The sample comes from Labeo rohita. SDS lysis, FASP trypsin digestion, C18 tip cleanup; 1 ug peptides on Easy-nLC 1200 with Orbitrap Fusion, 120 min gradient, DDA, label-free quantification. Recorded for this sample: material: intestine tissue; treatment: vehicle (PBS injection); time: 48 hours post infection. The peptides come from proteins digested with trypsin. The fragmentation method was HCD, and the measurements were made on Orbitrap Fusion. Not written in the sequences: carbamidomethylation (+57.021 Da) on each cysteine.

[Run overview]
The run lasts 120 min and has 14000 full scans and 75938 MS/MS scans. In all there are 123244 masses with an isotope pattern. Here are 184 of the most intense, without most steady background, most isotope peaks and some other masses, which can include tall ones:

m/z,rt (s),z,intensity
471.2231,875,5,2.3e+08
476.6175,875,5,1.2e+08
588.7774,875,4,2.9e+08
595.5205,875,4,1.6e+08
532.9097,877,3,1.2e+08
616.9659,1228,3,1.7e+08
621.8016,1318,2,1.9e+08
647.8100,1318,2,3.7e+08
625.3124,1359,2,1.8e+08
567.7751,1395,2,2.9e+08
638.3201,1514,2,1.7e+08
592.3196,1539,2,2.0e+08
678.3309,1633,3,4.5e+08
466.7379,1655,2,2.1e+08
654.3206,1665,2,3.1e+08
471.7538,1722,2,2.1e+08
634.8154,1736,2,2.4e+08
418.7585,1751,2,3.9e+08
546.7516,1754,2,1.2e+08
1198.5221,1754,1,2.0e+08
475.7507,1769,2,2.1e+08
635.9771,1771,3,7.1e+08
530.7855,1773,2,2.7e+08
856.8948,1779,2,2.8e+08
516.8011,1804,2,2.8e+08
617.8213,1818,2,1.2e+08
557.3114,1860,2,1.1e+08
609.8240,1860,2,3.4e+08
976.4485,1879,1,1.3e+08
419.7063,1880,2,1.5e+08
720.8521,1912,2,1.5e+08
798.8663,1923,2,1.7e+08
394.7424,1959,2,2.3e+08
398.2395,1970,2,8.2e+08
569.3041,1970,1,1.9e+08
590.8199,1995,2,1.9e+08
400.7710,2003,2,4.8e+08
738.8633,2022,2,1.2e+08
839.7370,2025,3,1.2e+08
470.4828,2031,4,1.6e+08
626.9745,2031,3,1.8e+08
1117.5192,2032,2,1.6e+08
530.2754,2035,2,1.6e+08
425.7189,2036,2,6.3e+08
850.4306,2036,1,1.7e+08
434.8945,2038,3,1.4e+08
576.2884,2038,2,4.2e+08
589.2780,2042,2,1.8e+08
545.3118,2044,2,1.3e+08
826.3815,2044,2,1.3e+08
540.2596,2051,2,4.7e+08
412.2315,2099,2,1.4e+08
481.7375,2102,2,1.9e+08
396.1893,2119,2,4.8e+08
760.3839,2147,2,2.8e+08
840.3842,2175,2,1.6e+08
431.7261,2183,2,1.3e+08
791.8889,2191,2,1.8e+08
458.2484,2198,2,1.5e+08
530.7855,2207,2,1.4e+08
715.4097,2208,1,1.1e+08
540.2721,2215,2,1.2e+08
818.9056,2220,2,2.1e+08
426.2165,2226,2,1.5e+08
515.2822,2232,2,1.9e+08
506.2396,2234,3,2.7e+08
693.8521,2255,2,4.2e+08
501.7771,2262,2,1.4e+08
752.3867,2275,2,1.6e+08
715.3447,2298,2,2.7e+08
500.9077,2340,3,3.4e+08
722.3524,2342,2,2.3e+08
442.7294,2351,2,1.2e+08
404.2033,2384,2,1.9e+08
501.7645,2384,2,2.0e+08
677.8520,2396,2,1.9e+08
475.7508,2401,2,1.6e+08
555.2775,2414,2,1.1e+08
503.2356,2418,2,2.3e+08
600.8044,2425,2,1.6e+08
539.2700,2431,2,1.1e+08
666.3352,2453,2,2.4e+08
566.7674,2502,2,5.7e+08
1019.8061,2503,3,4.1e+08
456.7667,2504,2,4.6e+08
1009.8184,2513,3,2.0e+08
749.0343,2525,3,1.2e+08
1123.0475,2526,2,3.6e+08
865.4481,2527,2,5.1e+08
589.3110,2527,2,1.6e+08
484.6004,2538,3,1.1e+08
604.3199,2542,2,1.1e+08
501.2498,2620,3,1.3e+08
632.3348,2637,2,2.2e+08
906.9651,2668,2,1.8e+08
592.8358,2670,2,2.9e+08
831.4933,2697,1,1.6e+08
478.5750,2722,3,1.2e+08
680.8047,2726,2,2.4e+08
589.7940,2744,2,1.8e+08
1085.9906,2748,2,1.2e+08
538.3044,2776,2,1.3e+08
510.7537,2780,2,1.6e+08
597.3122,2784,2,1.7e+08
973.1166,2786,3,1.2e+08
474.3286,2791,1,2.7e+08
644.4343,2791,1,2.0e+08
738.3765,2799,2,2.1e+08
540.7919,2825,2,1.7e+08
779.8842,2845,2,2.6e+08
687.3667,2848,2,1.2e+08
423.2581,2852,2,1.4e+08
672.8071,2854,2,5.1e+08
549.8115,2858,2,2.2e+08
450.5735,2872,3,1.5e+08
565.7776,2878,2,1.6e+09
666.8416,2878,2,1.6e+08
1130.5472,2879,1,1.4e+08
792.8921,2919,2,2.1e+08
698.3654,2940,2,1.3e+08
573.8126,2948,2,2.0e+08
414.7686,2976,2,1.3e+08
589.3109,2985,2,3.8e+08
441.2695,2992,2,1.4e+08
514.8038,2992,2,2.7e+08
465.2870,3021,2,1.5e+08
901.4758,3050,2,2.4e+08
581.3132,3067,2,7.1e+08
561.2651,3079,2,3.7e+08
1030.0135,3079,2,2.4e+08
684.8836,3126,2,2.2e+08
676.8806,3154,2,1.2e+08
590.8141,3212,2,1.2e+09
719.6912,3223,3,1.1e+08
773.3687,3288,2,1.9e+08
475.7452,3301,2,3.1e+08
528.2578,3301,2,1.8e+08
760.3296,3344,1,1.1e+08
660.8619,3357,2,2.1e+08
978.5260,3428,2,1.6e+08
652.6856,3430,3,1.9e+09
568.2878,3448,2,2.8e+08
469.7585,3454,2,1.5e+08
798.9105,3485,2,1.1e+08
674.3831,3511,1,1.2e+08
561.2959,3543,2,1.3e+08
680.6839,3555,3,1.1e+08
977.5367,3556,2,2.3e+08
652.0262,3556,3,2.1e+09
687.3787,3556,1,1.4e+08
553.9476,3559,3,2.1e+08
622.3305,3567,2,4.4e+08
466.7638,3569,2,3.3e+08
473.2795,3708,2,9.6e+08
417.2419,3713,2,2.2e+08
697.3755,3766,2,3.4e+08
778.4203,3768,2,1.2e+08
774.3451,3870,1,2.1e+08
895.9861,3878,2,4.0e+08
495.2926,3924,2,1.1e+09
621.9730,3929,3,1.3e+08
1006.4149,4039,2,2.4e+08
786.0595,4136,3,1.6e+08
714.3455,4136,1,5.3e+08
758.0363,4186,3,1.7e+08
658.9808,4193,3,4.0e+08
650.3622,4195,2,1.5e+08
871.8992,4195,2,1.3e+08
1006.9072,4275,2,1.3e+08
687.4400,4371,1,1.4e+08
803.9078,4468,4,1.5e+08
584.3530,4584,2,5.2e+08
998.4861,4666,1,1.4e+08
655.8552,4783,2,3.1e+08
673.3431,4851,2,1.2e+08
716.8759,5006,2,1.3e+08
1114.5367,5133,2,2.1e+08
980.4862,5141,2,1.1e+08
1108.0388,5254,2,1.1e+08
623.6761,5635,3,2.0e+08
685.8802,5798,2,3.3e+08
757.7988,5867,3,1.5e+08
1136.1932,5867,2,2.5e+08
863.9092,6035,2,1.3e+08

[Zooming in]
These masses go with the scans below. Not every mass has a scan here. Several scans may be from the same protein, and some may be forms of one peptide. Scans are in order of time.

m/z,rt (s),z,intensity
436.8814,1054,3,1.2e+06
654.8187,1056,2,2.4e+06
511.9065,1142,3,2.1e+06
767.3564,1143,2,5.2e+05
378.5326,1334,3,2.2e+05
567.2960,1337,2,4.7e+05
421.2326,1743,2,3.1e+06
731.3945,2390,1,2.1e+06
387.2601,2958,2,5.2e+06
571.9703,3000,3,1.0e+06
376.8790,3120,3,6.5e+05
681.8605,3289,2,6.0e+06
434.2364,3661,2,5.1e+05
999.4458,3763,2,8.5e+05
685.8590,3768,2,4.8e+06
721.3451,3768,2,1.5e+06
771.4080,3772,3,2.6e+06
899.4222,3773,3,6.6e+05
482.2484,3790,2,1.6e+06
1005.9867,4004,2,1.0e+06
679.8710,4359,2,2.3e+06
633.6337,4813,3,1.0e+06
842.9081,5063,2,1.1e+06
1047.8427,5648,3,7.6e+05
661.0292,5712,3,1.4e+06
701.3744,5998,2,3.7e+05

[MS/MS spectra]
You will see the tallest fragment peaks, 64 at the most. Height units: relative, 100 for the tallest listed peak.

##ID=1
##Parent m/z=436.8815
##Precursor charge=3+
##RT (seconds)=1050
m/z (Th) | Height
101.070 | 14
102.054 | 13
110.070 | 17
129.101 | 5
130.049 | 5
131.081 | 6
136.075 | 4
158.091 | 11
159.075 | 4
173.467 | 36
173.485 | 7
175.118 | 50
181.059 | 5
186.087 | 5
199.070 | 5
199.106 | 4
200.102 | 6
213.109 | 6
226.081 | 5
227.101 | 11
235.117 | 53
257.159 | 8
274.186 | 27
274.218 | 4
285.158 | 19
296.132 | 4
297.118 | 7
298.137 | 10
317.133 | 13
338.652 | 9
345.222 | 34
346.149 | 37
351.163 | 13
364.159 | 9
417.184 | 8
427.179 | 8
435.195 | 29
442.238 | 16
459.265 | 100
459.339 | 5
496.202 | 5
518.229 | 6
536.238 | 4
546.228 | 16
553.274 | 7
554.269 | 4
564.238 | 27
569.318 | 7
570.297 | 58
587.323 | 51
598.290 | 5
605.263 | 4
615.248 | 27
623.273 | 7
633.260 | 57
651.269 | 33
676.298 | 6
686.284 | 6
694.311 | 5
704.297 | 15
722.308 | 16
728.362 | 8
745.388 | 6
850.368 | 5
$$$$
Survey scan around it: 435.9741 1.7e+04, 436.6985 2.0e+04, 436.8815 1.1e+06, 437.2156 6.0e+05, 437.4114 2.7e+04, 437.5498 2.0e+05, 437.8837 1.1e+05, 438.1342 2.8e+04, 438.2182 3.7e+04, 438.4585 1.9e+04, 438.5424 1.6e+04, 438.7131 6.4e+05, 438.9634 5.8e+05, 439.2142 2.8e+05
Candidate: HPEAESAQNAVR (99%)
Marked peaks:
immonium Q 101.070
immonium E 102.054
immonium H 110.070
int(SA-CO) 131.081
y1-NH3 158.091
int(SA) 159.075
y1 175.118
int(NA) 186.087
int(PE-CO) 199.106
int(AQ) 200.102
int(PE) 227.101
b2 235.117
y2-NH3 257.159
y2 274.186
int(PEA) 298.137
b6-H2O^2 317.133
y3 345.222
b3-H2O 346.149
b3 364.159
b4-H2O 417.184
int(PEAE) 427.179
b4 435.195
y4-NH3 442.238
y4 459.265
b10^2 518.229
b5-H2O 546.228
b5 564.238
y5-NH3 570.297
y5 587.323
a6 623.273
b6-H2O 633.260
b6 651.269
a7 694.311
b7-H2O 704.297
b7 722.308
y7-NH3 728.362
y7 745.388
b8 850.368

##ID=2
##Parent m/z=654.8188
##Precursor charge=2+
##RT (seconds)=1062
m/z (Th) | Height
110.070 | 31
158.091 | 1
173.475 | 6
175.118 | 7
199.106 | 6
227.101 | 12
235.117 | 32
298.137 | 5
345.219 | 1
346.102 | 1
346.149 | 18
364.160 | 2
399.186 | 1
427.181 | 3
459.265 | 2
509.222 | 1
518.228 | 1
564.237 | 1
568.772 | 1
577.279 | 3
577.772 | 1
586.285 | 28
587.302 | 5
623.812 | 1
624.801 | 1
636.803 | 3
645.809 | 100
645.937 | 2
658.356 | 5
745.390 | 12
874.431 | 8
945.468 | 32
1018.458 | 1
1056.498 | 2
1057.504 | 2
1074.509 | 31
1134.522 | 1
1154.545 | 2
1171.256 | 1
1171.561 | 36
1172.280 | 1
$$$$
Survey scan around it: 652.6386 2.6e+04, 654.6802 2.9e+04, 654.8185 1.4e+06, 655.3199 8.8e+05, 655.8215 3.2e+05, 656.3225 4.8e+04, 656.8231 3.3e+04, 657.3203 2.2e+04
The same neutral mass as scan 1, in a different charge state and at about the same time. Recurring here: that scan's b2, b3, b5, b10^2, y1, y3, y4 and y7.
Candidate: HPEAESAQNAVR (99%)
Marked peaks:
immonium H 110.070
y1-NH3 158.091
y1 175.118
int(PE-CO) 199.106
int(PE) 227.101
b2 235.117
int(PEA) 298.137
y3 345.219
b3-H2O 346.149
b3 364.160
int(PEAE) 427.181
y4 459.265
b10-H2O^2 509.222
b10^2 518.228
b5 564.237
y11-H2O^2 577.279
y11-NH3^2 577.772
y11^2 586.285
parent-H2O^2 645.809
y6 658.356
y7 745.390
y8 874.431
y9 945.468
y10-H2O 1056.498
y10-H2O M+1 1057.504
y10 1074.509
y11-NH3 1154.545
y11 1171.561

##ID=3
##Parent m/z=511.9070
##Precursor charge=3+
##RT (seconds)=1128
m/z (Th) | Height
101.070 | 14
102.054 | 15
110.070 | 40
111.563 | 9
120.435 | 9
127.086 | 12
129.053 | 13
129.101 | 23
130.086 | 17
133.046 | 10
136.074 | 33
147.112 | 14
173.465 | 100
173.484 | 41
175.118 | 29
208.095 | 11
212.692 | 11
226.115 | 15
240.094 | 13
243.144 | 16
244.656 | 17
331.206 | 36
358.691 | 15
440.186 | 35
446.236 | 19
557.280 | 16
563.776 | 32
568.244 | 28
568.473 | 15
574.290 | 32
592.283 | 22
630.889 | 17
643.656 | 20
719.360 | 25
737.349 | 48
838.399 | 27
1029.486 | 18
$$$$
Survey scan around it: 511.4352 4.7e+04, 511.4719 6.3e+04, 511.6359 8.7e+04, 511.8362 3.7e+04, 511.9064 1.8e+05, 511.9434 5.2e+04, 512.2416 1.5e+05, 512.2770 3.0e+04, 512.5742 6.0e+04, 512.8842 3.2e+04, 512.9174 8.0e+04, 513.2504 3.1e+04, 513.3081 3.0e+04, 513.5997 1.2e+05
Candidate: HGSSAQQTYQDGVR (99%)
Marked peaks:
immonium Q 101.070
immonium H 110.070
immonium Y 136.074
y1 175.118
y3 331.206
b5 440.186
y4 446.236
b6 568.244
y5 574.290
y6 737.349
y7 838.399

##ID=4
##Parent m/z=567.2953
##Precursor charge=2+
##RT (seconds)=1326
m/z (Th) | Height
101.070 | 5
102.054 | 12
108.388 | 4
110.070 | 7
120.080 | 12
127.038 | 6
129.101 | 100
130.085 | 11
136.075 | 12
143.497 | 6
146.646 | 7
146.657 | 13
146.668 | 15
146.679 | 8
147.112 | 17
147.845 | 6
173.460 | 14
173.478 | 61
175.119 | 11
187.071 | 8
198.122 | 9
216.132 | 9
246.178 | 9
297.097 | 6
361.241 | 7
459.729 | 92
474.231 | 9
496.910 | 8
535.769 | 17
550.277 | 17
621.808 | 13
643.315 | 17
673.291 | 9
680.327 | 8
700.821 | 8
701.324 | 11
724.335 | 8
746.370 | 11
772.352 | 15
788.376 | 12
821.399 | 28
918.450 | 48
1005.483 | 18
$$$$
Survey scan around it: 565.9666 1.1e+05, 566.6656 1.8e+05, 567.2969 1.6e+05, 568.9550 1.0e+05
Candidate: KSPPDEAYVK (90%)
Marked peaks:
immonium E 102.054
y1-H2O 129.101
y1-NH3 130.085
immonium Y 136.075
y1 147.112
b2-H2O 198.122
b2 216.132
y2 246.178
y8^2 459.729
y7 821.399
y8 918.450
y9 1005.483

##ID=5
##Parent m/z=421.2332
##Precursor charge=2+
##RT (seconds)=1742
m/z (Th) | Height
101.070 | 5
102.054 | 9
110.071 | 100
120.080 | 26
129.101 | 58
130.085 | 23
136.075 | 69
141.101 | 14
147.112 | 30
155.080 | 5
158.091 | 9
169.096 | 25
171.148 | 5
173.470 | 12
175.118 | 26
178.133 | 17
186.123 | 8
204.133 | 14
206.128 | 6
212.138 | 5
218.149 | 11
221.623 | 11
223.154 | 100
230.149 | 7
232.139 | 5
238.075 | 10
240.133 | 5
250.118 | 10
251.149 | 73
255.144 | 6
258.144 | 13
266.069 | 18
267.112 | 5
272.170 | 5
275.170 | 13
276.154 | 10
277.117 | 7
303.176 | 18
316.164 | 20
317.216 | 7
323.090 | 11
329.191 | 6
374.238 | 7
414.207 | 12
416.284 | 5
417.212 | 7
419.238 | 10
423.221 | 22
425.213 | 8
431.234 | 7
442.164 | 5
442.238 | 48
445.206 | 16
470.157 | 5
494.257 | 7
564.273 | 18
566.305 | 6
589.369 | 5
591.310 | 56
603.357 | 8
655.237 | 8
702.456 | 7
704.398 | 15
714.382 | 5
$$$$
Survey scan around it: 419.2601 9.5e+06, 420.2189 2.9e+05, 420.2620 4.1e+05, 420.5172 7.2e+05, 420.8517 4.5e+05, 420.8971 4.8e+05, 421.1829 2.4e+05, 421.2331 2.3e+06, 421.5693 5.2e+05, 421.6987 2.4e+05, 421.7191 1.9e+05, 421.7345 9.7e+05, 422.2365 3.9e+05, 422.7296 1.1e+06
Candidate: HLPAFEK (99%)
Marked peaks:
immonium E 102.054
immonium H 110.071
immonium F 120.080
y1-H2O 129.101
y1-NH3 130.085
int(PA-CO) 141.101
y1 147.112
int(PA) 169.096
a2 223.154
b2 251.149
y2-H2O 258.144
y2 276.154
int(FE) 277.117
int(PAF) 316.164
b4 419.238
y3 423.221
int(PAFE) 445.206
y4 494.257
b5 566.305
y5 591.310
y6 704.398

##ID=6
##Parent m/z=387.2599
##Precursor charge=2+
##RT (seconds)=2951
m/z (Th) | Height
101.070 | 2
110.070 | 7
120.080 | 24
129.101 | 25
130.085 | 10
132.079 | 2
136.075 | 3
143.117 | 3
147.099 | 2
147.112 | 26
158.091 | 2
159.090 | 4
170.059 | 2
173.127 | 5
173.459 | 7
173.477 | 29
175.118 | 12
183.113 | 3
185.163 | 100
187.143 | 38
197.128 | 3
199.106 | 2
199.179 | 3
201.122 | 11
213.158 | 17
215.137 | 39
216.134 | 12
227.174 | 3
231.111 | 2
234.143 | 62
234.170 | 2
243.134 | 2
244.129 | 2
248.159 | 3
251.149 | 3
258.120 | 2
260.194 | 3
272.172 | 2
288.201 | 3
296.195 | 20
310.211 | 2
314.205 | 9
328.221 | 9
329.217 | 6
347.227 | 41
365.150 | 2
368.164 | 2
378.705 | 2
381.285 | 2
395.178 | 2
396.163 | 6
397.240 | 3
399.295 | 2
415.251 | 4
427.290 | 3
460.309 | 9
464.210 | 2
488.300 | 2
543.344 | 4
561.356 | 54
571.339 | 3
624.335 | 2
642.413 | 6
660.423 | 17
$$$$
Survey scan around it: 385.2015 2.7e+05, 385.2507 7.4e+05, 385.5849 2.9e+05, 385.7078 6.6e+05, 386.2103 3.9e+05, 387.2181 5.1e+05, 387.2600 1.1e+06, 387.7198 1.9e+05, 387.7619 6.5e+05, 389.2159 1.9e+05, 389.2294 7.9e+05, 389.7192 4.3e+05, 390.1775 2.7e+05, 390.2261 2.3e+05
Candidate: LVTLLSK (95%)
Marked peaks:
y1-H2O 129.101
y1-NH3 130.085
y1 147.112
int(VT-CO) 173.127
int(VT-H2O) 183.113
a2 185.163
int(TL-CO) 187.143
int(TL-H2O) 197.128
int(LL-CO) 199.179
int(VT) 201.122
b2 213.158
int(TL) 215.137
y2-H2O 216.134
int(LL) 227.174
y2 234.143
b3-H2O 296.195
int(TLL-H2O) 310.211
b3 314.205
int(TLL) 328.221
y3-H2O 329.217
y3 347.227
a4 399.295
int(TLLS) 415.251
b4 427.290
y4 460.309
y5-H2O 543.344
y5 561.356
y6-H2O 642.413
y6 660.423

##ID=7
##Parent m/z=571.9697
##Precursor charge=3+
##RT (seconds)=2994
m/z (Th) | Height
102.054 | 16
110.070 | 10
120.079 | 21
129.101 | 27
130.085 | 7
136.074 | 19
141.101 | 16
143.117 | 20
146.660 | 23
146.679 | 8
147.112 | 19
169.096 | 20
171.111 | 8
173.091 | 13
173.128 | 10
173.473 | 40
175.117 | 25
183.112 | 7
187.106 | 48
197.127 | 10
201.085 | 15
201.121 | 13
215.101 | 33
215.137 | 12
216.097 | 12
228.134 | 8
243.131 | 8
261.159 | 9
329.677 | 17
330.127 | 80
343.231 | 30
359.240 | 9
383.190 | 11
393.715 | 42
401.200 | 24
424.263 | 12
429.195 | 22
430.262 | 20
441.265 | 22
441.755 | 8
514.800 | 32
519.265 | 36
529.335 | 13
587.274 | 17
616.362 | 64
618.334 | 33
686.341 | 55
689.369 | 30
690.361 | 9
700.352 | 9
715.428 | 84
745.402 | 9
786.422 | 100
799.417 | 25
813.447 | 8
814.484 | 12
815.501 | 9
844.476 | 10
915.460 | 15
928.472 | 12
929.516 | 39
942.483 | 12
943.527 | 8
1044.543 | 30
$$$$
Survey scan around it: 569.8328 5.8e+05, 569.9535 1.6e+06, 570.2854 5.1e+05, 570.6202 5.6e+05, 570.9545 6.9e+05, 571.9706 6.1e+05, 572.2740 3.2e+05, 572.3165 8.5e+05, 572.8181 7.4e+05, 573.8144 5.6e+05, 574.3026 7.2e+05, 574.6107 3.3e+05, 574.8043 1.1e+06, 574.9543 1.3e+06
Candidate: AGSKQDVIEPAVCALR (99%)
Marked peaks:
immonium E 102.054
y1 175.117
b3 216.097
y3 359.240
y7^2 393.715
y4 519.265
b6 587.274
y5 618.334
b7 686.341
y6 689.369
y7 786.422
b8 799.417
y8 915.460
b9 928.472

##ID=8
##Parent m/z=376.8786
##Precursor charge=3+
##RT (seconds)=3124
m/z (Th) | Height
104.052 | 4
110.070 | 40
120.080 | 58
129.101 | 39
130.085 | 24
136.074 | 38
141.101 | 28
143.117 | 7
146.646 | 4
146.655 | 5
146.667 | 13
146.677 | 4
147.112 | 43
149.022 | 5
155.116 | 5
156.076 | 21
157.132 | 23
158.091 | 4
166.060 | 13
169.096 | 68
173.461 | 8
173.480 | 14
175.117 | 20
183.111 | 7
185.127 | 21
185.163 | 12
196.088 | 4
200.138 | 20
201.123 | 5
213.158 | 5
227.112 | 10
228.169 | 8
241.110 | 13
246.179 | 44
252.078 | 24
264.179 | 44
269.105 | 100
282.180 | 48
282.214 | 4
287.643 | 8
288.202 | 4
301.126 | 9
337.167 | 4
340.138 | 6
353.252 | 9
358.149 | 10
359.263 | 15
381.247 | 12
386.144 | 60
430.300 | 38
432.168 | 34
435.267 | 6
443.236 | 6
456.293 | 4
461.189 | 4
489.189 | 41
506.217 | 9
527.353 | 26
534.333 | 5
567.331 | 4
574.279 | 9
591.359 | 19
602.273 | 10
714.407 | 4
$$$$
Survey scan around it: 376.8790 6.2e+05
Candidate: MHYGIPAIVK (99%)
Marked peaks:
immonium M 104.052
immonium H 110.070
y1-H2O 129.101
y1-NH3 130.085
immonium Y 136.074
int(PA-CO) 141.101
y1 147.112
int(AI-CO) 157.132
int(PA) 169.096
int(AI) 185.127
int(IV-CO) 185.163
int(IV) 213.158
y2-H2O 228.169
a2 241.110
y2 246.179
y5^2 264.179
b2 269.105
int(IPA) 282.180
int(HY) 301.126
int(HYG) 358.149
y3 359.263
int(PAIV) 381.247
y4 430.300
b3 432.168
b4 489.189
y5 527.353
a5 574.279
b5 602.273

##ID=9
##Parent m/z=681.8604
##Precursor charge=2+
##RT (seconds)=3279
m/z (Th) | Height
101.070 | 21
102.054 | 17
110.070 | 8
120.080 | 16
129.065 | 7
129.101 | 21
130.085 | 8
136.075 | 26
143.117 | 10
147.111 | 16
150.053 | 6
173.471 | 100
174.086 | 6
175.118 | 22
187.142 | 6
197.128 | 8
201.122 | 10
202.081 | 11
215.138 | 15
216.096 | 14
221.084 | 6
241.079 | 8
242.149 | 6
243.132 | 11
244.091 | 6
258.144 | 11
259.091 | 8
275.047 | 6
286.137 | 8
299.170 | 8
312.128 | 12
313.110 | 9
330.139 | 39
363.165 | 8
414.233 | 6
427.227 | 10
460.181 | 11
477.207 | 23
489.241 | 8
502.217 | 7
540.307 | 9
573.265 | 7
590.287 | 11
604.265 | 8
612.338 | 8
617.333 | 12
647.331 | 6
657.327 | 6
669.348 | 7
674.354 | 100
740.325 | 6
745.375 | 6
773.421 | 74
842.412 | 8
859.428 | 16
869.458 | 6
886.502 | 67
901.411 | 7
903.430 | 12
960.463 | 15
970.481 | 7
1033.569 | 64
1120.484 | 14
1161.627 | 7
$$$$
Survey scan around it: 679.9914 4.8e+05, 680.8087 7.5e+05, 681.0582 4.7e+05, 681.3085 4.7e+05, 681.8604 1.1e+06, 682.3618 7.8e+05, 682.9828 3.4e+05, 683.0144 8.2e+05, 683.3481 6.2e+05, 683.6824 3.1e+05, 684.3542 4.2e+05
Candidate: NSQFLVGNQLSR (99%)
Marked peaks:
immonium Q 101.070
immonium F 120.080
a2 174.086
y1 175.118
int(LS) 201.122
b2 202.081
int(SQ) 216.096
int(QL) 242.149
b3-H2O 312.128
b3-NH3 313.110
b3 330.139
int(SQF) 363.165
b4-NH3 460.181
b4 477.207
b5-NH3 573.265
b5 590.287
y5 617.333
y6-NH3 657.327
y6 674.354
y7 773.421
b8-H2O 842.412
y8 886.502
y9 1033.569
y10 1161.627

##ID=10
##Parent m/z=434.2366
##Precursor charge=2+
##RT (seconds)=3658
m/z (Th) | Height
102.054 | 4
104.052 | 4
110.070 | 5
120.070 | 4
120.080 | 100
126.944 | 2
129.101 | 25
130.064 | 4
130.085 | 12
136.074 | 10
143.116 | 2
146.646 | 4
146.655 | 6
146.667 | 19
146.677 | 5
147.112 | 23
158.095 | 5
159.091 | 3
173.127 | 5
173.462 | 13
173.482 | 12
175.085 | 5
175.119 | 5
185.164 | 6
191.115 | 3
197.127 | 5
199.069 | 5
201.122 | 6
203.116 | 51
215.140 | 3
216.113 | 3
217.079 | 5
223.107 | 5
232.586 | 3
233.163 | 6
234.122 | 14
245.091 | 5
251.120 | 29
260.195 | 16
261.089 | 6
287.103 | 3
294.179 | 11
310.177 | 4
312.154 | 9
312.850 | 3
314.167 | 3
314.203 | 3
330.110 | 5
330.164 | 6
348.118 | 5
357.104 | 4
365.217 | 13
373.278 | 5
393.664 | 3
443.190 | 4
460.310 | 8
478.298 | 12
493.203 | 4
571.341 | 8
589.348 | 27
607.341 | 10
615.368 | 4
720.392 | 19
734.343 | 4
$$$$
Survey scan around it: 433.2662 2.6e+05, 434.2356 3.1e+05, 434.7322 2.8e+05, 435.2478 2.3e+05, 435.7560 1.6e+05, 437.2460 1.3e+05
Candidate: FMESLLK (98%)
Marked peaks:
immonium E 102.054
immonium M 104.052
immonium F 120.080
y1-H2O 129.101
y1-NH3 130.085
y1 147.112
int(SL-CO) 173.127
int(ES-H2O) 199.069
int(SL) 201.122
int(ES) 217.079
a2 251.120
y2 260.195
int(ME) 261.089
int(ESL-H2O) 312.154
int(SLL) 314.203
int(MES-H2O) 330.110
int(ESL) 330.164
int(MES) 348.118
y3 373.278
y4 460.310
y5-H2O 571.341
y5 589.348
y6 720.392

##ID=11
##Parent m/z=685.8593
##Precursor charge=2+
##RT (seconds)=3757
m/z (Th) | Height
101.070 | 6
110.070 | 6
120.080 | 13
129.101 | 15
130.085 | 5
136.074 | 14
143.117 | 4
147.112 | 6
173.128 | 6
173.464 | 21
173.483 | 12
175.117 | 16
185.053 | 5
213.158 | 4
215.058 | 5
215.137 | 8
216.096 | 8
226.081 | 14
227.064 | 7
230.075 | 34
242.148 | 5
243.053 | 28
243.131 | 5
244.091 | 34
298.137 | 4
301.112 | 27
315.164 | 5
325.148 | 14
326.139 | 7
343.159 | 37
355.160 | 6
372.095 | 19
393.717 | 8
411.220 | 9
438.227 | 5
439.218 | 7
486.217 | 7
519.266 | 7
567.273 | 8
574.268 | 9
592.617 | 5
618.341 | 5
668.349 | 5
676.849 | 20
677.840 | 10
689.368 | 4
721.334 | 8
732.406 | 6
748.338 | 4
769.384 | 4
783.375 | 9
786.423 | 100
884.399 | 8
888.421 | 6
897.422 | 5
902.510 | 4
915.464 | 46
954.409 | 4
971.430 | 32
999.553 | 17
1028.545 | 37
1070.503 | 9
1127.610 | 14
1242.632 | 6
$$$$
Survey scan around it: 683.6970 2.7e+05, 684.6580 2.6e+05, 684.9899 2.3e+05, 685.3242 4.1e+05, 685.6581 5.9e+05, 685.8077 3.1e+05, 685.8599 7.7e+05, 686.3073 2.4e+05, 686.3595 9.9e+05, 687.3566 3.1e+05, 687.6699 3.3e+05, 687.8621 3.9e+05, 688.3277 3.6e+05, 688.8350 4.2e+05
Relative to scan 7, this peptide measures about 343.18 Da lighter. The peaks in common include scan 7's y1, y4, y5, y6, y7, y7^2 and y8. Moved by the same mass: that scan's b6 to 244.091 (b2 here), b7 to 343.159 (b3 here).
Candidate: QDVIEPAVCALR (99%)
Marked peaks:
a1 101.070
y1 175.117
int(VI) 213.158
int(IE-CO) 215.137
a2 216.096
b2-H2O 226.081
b2-NH3 227.064
int(IE) 243.131
b2 244.091
int(EPA) 298.137
a3 315.164
b3-H2O 325.148
b3 343.159
y7^2 393.717
int(IEPA) 411.220
b4-H2O 438.227
b4-NH3 439.218
y4 519.266
b5-H2O 567.273
y5 618.341
parent-H2O^2 676.849
y6 689.368
y7 786.423
y8 915.464
y9 1028.545
y10 1127.610
y11 1242.632
Further peaks fit a co-eluting peptide: DNAVSYFHFDR, charge 2, m/z 685.81; its peaks: b2 230.075, b3 301.112, y4 574.268, y5 721.334, y6 884.399, y7 971.430, y8 1070.503

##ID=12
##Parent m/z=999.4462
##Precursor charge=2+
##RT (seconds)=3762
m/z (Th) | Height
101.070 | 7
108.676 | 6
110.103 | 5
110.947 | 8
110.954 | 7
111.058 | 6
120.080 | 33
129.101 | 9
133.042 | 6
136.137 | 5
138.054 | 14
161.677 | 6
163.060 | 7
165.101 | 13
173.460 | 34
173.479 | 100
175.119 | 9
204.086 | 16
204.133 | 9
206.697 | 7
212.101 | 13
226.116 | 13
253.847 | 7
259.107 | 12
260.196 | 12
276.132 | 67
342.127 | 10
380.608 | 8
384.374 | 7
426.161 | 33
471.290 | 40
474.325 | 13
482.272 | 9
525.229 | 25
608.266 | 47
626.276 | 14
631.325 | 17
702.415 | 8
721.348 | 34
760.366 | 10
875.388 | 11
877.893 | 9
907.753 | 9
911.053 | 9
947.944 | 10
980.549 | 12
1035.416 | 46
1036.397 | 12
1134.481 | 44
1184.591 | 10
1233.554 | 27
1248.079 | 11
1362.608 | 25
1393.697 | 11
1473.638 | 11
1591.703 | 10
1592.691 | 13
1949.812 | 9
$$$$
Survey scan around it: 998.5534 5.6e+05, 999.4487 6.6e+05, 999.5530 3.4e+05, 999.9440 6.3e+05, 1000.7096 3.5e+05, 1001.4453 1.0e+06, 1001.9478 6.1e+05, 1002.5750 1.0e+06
Candidate: FQMTQEVVCDECPNIK (99%)
Marked peaks:
immonium Q 101.070
immonium F 120.080
y1-H2O 129.101
immonium C(cam) 133.042
b2-NH3 259.107
y2 260.196
b2 276.132
y4 471.290
y5 631.325
y6 760.366
y7 875.388
y8 1035.416
y9 1134.481
y10 1233.554
y11 1362.608
y12-NH3 1473.638
y13 1591.703

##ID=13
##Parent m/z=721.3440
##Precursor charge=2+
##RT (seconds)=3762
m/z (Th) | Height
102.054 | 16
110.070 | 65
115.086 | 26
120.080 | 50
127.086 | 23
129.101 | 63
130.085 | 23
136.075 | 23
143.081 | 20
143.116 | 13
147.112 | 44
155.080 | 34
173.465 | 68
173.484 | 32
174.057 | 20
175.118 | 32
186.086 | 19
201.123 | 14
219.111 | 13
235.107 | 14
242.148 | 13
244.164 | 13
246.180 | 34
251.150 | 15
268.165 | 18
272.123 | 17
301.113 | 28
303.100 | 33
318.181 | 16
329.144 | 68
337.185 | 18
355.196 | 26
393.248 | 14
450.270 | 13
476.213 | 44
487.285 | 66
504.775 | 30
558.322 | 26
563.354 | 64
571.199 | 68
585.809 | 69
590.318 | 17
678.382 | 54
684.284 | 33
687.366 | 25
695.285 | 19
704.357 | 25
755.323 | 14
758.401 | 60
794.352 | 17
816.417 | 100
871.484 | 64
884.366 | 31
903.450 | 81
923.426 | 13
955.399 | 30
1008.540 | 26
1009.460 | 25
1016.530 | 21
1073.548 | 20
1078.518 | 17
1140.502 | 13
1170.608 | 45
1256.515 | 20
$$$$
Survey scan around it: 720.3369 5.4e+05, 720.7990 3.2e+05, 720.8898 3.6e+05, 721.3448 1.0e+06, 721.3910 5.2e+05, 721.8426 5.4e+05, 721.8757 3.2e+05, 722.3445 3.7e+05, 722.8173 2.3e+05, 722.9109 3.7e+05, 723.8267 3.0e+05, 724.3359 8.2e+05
Candidate: [+42.0106]-MEMHLAEAPGSVK (99%)
Marked peaks:
immonium E 102.054
immonium H 110.070
y1-H2O 129.101
y1-NH3 130.085
y1 147.112
b1 174.057
y2 246.180
int(AEA) 272.123
b2 303.100
y5 487.285
y10^2 504.775
y6 558.322
b4 571.199
b5 684.284
y7 687.366
b6 755.323
y8 758.401
y9 871.484
b7 884.366
b8 955.399
y10 1008.540

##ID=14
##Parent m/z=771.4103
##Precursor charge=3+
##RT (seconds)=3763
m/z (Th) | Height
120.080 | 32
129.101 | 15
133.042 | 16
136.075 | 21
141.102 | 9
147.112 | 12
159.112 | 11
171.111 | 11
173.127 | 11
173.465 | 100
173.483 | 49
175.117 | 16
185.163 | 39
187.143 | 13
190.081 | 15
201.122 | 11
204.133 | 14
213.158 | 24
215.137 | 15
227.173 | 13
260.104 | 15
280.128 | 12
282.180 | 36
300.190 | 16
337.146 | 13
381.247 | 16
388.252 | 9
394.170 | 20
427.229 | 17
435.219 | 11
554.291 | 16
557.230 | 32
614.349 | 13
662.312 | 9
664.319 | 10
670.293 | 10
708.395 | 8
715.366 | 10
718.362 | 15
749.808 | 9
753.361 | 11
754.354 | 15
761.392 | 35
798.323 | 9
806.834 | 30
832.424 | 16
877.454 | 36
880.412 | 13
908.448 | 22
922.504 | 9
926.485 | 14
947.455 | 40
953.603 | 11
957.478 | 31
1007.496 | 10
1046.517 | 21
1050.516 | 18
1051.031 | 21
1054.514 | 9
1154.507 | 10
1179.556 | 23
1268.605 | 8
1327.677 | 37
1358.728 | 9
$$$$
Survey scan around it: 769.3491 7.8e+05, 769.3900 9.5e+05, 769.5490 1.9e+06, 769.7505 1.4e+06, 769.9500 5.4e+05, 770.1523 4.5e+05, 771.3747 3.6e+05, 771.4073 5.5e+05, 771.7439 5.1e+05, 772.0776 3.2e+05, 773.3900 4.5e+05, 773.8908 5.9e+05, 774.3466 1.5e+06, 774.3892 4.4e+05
Candidate: VLSVCPSNKPAIVDAGGMQALGK (99%)
Marked peaks:
y1-H2O 129.101
immonium C(cam) 133.042
y1 147.112
y3^2 159.112
a2 185.163
y2 204.133
b2 213.158
b3-H2O 282.180
b3 300.190
b4-H2O 381.247
y4 388.252
int(PSNK) 427.229
y8 761.392
y9 832.424
y18^2 877.454
y10 947.455
y19^2 957.478
y11 1046.517
y21^2 1050.516

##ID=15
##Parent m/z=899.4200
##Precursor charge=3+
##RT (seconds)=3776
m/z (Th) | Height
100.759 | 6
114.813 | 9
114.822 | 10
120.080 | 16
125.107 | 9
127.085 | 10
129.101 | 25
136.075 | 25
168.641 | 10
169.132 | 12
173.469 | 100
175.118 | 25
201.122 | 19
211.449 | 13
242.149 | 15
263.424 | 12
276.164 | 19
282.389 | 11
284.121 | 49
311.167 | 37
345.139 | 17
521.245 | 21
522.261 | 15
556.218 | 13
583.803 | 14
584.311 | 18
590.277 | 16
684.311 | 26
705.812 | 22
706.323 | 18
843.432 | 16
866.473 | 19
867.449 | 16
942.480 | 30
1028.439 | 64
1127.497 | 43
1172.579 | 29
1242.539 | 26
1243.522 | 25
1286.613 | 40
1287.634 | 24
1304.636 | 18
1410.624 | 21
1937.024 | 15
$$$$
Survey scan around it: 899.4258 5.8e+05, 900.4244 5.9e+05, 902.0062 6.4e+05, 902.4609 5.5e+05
Candidate: KFTYTTTVTENPADVESQYNMTR (99%)
Marked peaks:
immonium F 120.080
immonium Y 136.075
y1 175.118
int(TV) 201.122
y2 276.164
int(PAD) 284.121
int(TEN) 345.139
y4 521.245
b4-H2O 522.261
y5 684.311
y12^2 705.812
b7 843.432
b8 942.480
y8 1028.439
y9 1127.497
b10 1172.579
y10 1242.539
b11 1286.613
y12 1410.624

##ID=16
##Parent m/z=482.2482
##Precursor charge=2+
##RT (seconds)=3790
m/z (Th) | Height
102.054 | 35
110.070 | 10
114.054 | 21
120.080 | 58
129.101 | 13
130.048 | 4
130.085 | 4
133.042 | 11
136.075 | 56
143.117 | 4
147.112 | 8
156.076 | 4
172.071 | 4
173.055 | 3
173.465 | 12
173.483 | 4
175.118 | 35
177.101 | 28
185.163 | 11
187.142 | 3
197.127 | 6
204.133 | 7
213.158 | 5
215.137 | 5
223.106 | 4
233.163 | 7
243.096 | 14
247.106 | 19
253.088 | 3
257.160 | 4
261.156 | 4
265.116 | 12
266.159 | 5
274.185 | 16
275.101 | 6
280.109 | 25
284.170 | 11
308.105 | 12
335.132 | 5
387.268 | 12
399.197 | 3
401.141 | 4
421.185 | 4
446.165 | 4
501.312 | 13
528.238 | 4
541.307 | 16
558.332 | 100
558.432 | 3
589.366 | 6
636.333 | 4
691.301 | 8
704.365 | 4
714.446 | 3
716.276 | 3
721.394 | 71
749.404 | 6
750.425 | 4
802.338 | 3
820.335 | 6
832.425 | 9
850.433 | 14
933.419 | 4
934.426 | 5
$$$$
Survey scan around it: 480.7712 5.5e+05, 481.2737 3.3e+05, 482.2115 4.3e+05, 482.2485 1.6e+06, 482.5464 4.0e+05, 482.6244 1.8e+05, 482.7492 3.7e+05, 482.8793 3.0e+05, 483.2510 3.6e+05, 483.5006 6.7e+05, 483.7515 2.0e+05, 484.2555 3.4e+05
Candidate: [+42.0106]-AEYGNLVR (99%)
Marked peaks:
immonium E 102.054
b1 114.054
immonium Y 136.075
int(GN) 172.071
y1 175.118
int(LV-CO) 185.163
int(LV) 213.158
b2 243.096
y2-NH3 257.160
y2 274.185
int(YGN) 335.132
y3 387.268
y4 501.312
y5-NH3 541.307
y5 558.332
y6-NH3 704.365
y6 721.394
y7-H2O 832.425
y7 850.433
Further peaks fit a co-eluting peptide: GFCFLEYEDHK, charge 3, m/z 482.21; its peaks: y1 147.112, y2 284.170, y3 399.197, y4 528.238, y5 691.301, y7 933.419

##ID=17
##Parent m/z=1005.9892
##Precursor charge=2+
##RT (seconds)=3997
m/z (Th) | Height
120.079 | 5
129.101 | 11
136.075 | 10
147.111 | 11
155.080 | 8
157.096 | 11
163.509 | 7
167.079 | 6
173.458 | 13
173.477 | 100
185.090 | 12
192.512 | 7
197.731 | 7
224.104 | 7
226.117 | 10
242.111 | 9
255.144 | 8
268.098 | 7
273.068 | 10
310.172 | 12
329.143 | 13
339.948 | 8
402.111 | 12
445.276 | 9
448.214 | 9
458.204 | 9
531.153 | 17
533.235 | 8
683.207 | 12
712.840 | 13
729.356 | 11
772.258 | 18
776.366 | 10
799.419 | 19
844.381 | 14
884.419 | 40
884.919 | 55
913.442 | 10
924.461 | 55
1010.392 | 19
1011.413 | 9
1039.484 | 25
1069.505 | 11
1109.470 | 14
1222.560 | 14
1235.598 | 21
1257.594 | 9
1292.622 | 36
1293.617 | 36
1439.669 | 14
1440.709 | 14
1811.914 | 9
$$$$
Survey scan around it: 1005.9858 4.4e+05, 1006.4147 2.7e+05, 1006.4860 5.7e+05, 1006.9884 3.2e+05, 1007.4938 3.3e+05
Candidate: GSVPSGSFGPVDPTVDTTYK (90%)
Marked peaks:
immonium F 120.079
y1-H2O 129.101
immonium Y 136.075
y1 147.111
b3-H2O 226.117
int(PSG) 242.111
y2 310.172
int(PSGS) 329.143
y17^2 884.419
y17^2 M+1 884.919
y8 924.461
y9 1039.484
y11 1235.598
y12 1292.622
y12 M+1 1293.617
y13 1439.669

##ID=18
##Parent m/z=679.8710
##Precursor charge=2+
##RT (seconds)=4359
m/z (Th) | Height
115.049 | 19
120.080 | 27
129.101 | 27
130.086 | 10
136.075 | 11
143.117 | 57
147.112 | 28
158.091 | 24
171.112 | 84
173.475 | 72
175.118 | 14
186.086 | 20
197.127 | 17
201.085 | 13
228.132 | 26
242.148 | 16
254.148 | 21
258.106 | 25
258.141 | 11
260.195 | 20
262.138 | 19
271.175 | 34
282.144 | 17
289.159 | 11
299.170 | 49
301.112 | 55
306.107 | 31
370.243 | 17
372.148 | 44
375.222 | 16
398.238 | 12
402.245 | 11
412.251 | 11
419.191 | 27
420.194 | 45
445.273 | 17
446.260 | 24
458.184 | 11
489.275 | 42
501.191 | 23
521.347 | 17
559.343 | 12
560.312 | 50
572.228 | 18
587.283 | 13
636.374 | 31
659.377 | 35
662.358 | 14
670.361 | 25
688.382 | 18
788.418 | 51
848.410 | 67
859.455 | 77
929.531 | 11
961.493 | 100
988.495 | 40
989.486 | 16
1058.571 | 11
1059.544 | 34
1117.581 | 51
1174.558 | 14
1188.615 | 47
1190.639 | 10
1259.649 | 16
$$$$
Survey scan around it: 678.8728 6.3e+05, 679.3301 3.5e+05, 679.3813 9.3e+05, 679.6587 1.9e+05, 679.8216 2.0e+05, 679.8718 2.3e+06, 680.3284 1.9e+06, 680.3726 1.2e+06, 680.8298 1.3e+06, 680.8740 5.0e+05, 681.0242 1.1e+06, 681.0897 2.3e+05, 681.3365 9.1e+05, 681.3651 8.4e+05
Candidate: VAAGVLCELALDK (99%)
Marked peaks:
y1-H2O 129.101
y1-NH3 130.086
a2 143.117
y1 147.112
b2 171.112
int(AGV) 228.132
b3 242.148
y2 262.138
a4 271.175
b4 299.170
a5 370.243
y3 375.222
b5 398.238
y4 446.260
y5 559.343
y6 688.382
y7 848.410
y8 961.493
y10 1117.581
y11 1188.615
y12 1259.649

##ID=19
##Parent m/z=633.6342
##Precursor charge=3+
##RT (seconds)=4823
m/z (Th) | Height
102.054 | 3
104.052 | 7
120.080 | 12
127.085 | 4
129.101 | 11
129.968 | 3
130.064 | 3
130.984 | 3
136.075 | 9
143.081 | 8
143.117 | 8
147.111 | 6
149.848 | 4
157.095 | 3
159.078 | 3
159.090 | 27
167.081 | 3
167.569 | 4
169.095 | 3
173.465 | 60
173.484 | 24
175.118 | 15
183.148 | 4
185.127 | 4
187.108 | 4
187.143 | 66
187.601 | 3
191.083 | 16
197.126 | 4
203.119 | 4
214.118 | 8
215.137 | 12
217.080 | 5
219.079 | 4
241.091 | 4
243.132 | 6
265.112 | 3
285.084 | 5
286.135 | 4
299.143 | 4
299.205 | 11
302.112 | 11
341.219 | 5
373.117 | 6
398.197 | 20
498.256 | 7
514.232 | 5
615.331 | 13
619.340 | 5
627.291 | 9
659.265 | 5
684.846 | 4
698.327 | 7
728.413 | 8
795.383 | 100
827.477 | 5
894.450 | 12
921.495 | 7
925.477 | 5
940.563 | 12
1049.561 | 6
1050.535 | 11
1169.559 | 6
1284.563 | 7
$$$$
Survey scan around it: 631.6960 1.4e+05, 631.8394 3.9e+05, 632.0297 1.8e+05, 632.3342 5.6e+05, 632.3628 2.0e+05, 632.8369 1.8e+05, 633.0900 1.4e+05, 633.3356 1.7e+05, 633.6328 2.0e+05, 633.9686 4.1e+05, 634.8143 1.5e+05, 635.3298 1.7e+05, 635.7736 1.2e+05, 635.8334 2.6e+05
Candidate: TLWDVDGSMVPAEWHR (99%)
Marked peaks:
immonium E 102.054
immonium M 104.052
immonium W 159.090
int(PA) 169.095
y1 175.118
a2 187.143
int(SM-CO) 191.083
b2-H2O 197.126
b2 215.137
int(SM) 219.079
int(WD) 302.112
y6^2 398.197
y3 498.256
y4 627.291
y5 698.327
y6 795.383
y7 894.450
y10 1169.559
y11 1284.563

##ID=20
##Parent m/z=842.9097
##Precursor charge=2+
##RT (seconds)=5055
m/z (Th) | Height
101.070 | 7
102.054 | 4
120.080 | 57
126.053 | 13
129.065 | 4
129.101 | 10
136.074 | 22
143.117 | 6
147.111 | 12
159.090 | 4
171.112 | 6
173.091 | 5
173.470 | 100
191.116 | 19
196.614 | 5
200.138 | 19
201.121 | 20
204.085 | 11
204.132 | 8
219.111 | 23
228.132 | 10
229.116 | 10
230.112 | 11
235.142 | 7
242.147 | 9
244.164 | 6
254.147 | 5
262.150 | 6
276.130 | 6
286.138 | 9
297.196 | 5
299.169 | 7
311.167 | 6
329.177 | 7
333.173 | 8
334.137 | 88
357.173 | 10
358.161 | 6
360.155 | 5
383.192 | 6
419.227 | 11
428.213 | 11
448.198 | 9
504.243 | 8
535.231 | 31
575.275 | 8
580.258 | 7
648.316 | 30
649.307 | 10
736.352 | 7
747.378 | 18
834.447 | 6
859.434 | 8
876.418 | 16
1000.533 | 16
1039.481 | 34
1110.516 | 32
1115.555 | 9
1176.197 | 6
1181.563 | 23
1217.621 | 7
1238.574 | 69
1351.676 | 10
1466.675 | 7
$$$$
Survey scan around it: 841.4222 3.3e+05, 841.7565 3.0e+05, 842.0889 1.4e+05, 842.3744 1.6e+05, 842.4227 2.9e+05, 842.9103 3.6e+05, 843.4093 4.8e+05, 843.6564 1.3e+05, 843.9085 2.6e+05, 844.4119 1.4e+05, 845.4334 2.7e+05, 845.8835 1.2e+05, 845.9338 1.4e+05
Candidate: FADLGAAYEVLSDEGK (99%)
Marked peaks:
int(GA-CO) 101.070
immonium E 102.054
immonium F 120.080
int(GA) 129.065
y1-H2O 129.101
immonium Y 136.074
int(LG-CO) 143.117
y1 147.111
int(LG) 171.112
a2 191.116
int(LS) 201.121
y2 204.132
b2 219.111
int(DL) 229.116
int(LGA) 242.147
int(DLG) 286.138
y3 333.173
b3 334.137
int(ADLG) 357.173
y4 448.198
b5 504.243
y5 535.231
b6 575.275
y6 648.316
y7 747.378
y8 876.418
y9 1039.481
y10 1110.516
y11 1181.563
y12 1238.574
y13 1351.676
y14 1466.675

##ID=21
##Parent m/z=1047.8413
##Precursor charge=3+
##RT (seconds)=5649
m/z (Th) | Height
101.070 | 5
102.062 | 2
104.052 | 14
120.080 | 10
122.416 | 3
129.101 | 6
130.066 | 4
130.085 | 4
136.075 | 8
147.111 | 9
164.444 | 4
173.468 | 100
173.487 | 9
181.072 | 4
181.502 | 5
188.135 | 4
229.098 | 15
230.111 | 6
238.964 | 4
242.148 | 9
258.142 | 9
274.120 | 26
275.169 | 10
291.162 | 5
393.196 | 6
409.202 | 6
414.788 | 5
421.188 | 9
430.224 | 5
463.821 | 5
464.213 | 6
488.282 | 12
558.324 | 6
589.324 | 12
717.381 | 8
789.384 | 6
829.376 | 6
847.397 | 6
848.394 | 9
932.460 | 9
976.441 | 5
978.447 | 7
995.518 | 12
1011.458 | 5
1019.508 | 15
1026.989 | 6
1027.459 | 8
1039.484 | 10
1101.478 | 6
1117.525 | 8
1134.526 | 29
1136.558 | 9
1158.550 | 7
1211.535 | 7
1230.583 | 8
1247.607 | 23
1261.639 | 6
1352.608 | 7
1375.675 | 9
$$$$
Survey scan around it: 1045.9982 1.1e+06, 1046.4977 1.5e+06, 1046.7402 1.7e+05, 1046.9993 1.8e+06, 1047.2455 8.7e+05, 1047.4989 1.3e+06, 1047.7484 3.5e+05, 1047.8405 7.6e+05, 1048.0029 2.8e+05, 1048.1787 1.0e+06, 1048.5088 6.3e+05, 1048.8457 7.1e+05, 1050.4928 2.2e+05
Candidate: AAMFPETVMEGTSILSTQIDSSQQTNVQK (99%)
Marked peaks:
immonium Q 101.070
immonium M 104.052
immonium F 120.080
y1-H2O 129.101
y1-NH3 130.085
y1 147.111
int(TQ) 230.111
int(QI) 242.148
y2-NH3 258.142
b3 274.120
y2 275.169
b4 421.188
int(LSTQ) 430.224
y4 488.282
y5 589.324
y6 717.381
b8-H2O 829.376
b8 847.397
y8 932.460
b9 978.447
y9 1019.508
y10-NH3 1117.525
y10 1134.526
y11-NH3 1230.583
y11 1247.607
y12 1375.675

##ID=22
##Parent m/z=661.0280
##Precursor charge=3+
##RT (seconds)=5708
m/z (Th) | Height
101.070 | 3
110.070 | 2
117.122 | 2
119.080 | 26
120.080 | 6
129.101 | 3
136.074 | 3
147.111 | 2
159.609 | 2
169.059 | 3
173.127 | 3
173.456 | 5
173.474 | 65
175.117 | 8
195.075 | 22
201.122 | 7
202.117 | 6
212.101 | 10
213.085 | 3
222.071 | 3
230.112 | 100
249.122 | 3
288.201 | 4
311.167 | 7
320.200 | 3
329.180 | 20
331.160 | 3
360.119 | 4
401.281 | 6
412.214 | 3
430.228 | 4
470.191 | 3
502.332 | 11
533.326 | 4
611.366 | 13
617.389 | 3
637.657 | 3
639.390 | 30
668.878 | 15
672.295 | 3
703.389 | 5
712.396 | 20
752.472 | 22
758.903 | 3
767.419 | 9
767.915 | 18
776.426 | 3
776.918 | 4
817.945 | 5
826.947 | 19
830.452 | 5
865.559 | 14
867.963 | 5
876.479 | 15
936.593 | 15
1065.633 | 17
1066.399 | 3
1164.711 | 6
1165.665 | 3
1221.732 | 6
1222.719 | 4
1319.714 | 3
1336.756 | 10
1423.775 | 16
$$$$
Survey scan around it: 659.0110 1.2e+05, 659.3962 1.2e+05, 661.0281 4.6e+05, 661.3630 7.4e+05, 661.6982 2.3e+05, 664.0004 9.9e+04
Candidate: TQVTQSN[+0.9840]GVEALIHTILR (99%)
Marked peaks:
immonium Q 101.070
immonium H 110.070
int(VT-CO) 173.127
y1 175.117
int(VT) 201.122
a2 202.117
b2-H2O 212.101
b2-NH3 213.085
b2 230.112
y2 288.201
b3-H2O 311.167
y5^2 320.200
b3 329.180
y3 401.281
b4-H2O 412.214
b4 430.228
y4 502.332
y9^2 533.326
y11^2 611.366
y5 639.390
y12^2 668.878
y13-H2O^2 703.389
y13^2 712.396
y6 752.472
y14-H2O^2 767.419
y14-NH3^2 767.915
y14^2 776.426
y15-H2O^2 817.945
y15^2 826.947
y7 865.559
y16-NH3^2 867.963
y16^2 876.479
y8 936.593
y9 1065.633
y10 1164.711
y11 1221.732
y12-NH3 1319.714
y12 1336.756
y13 1423.775

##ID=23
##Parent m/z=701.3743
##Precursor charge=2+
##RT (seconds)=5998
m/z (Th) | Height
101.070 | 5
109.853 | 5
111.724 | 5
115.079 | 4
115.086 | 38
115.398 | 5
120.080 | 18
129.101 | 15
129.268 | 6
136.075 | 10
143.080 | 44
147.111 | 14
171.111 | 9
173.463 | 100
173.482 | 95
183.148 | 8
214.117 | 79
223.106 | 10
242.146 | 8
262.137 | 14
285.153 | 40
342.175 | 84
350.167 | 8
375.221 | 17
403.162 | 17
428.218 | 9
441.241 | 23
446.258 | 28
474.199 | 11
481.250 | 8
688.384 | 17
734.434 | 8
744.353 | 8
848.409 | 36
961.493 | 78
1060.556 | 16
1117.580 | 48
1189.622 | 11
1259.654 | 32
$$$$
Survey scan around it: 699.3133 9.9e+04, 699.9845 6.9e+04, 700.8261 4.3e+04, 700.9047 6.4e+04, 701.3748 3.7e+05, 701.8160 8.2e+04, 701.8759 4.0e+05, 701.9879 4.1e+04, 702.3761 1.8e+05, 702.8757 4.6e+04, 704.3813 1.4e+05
Relative to scan 18, this peptide measures about 43.01 Da heavier. Recurring here: that scan's y2, y3, y4, y6, y7, y8, y10 and y12. Moved by the same mass: that scan's b2 to 214.117, b3 to 285.153, b4 to 342.175, b5 to 441.241.
Candidate: [+43.0058]-VAAGVLCELALDK (90%)
Marked peaks:
a1 115.086
y1-H2O 129.101
b1 143.080
y1 147.111
b2 214.117
y2 262.137
b3 285.153
b4 342.175
y3 375.221
int(LCE) 403.162
b5 441.241
y4 446.258
int(CELA) 474.199
y8^2 481.250
y6 688.384
y7 848.409
y8 961.493
y9 1060.556
y10 1117.580
y12 1259.654

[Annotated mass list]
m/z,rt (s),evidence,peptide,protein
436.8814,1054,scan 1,HPEAESAQNAVR,Junction plakoglobin-like protein (A0A498L5X3)
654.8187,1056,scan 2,HPEAESAQNAVR,Junction plakoglobin-like protein (A0A498L5X3)
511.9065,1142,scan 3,HGSSAQQTYQDGVR,Junction plakoglobin-like protein (A0A498L5X3)
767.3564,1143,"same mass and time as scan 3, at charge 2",HGSSAQQTYQDGVR,Junction plakoglobin-like protein (A0A498L5X3)
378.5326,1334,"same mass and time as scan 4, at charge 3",KSPPDEAYVK,Glutathione S-transferase (A0ABQ8M3H3)
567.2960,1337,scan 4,KSPPDEAYVK,Glutathione S-transferase (A0ABQ8M3H3)
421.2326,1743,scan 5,HLPAFEK,Glutathione S-transferase (A0ABQ8M3H3)
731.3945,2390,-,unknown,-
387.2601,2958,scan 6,LVTLLSK,Junction plakoglobin-like protein (A0A498L5X3)
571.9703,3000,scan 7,AGSKQDVIEPAVCALR,Junction plakoglobin-like protein (A0A498L5X3)
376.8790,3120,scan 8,MHYGIPAIVK,Junction plakoglobin-like protein (A0A498L5X3)
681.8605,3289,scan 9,NSQFLVGNQLSR,Glutathione S-transferase (A0ABQ8M3H3)
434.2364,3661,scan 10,FMESLLK,Beta-hexosaminidase (A0A498MFZ0)
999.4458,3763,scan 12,FQMTQEVVCDECPNIK,DnaJ homolog subfamily B member 11 (A0A498NEV1)
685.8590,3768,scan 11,QDVIEPAVCALR,Junction plakoglobin-like protein (A0A498L5X3)
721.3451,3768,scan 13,[+42.0106]-MEMHLAEAPGSVK,Junction plakoglobin-like protein (A0A498L5X3)
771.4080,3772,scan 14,VLSVCPSNKPAIVDAGGMQALGK,Junction plakoglobin-like protein (A0A498L5X3)
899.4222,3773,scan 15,KFTYTTTVTENPADVESQYNMTR,Junction plakoglobin-like protein (A0A498L5X3)
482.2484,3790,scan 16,[+42.0106]-AEYGNLVR,NADH dehydrogenase [ubiquinone] 1 alpha subcomplex subunit 12 (A0A498L9Q3)
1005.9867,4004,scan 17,GSVPSGSFGPVDPTVDTTYK,Beta-hexosaminidase (A0A498MFZ0)
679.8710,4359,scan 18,VAAGVLCELALDK,Junction plakoglobin-like protein (A0A498L5X3)
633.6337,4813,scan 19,TLWDVDGSMVPAEWHR,NADH dehydrogenase [ubiquinone] 1 alpha subcomplex subunit 12 (A0A498L9Q3)
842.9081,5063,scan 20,FADLGAAYEVLSDEGK,DnaJ homolog subfamily B member 11 (A0A498NEV1)
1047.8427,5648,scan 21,AAMFPETVMEGTSILSTQIDSSQQTNVQK,Junction plakoglobin-like protein (A0A498L5X3)
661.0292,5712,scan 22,TQVTQSN[+0.9840]GVEALIHTILR,Junction plakoglobin-like protein (A0A498L5X3)
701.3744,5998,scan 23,[+43.0058]-VAAGVLCELALDK,Junction plakoglobin-like protein (A0A498L5X3)

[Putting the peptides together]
- Scans 1, 2, 3, 6, 7, 8, 11, 13, 14, 15, 18, 21, 22 and 23: 12 peptides of Junction plakoglobin-like protein (ROHU_022146, A0A498L5X3). These scans cover residues 1-13, 48-70, 76-104, 326-348, 416-449, 455-476, 516-522, 530-543 and 591-603 of its 731 residues.
- Scans 4, 5 and 9: 3 peptides of Glutathione S-transferase (H4Q32_008764, A0ABQ8M3H3). These scans cover residues 132-138, 142-153 and 203-212 of its 249 residues.
- Scans 10 and 17: 2 peptides of Beta-hexosaminidase (ROHU_014032, A0A498MFZ0). These scans cover residues 306-332 of its 529 residues.
- Scans 12 and 20: 2 peptides of DnaJ homolog subfamily B member 11 (ROHU_018676, A0A498NEV1). These scans cover residues 64-79 and 182-197 of its 341 residues.
- Scans 16 and 19: 2 peptides of NADH dehydrogenase [ubiquinone] 1 alpha subcomplex subunit 12 (ROHU_033580, A0A498L9Q3). These scans cover residues 2-9 and 74-89 of its 146 residues.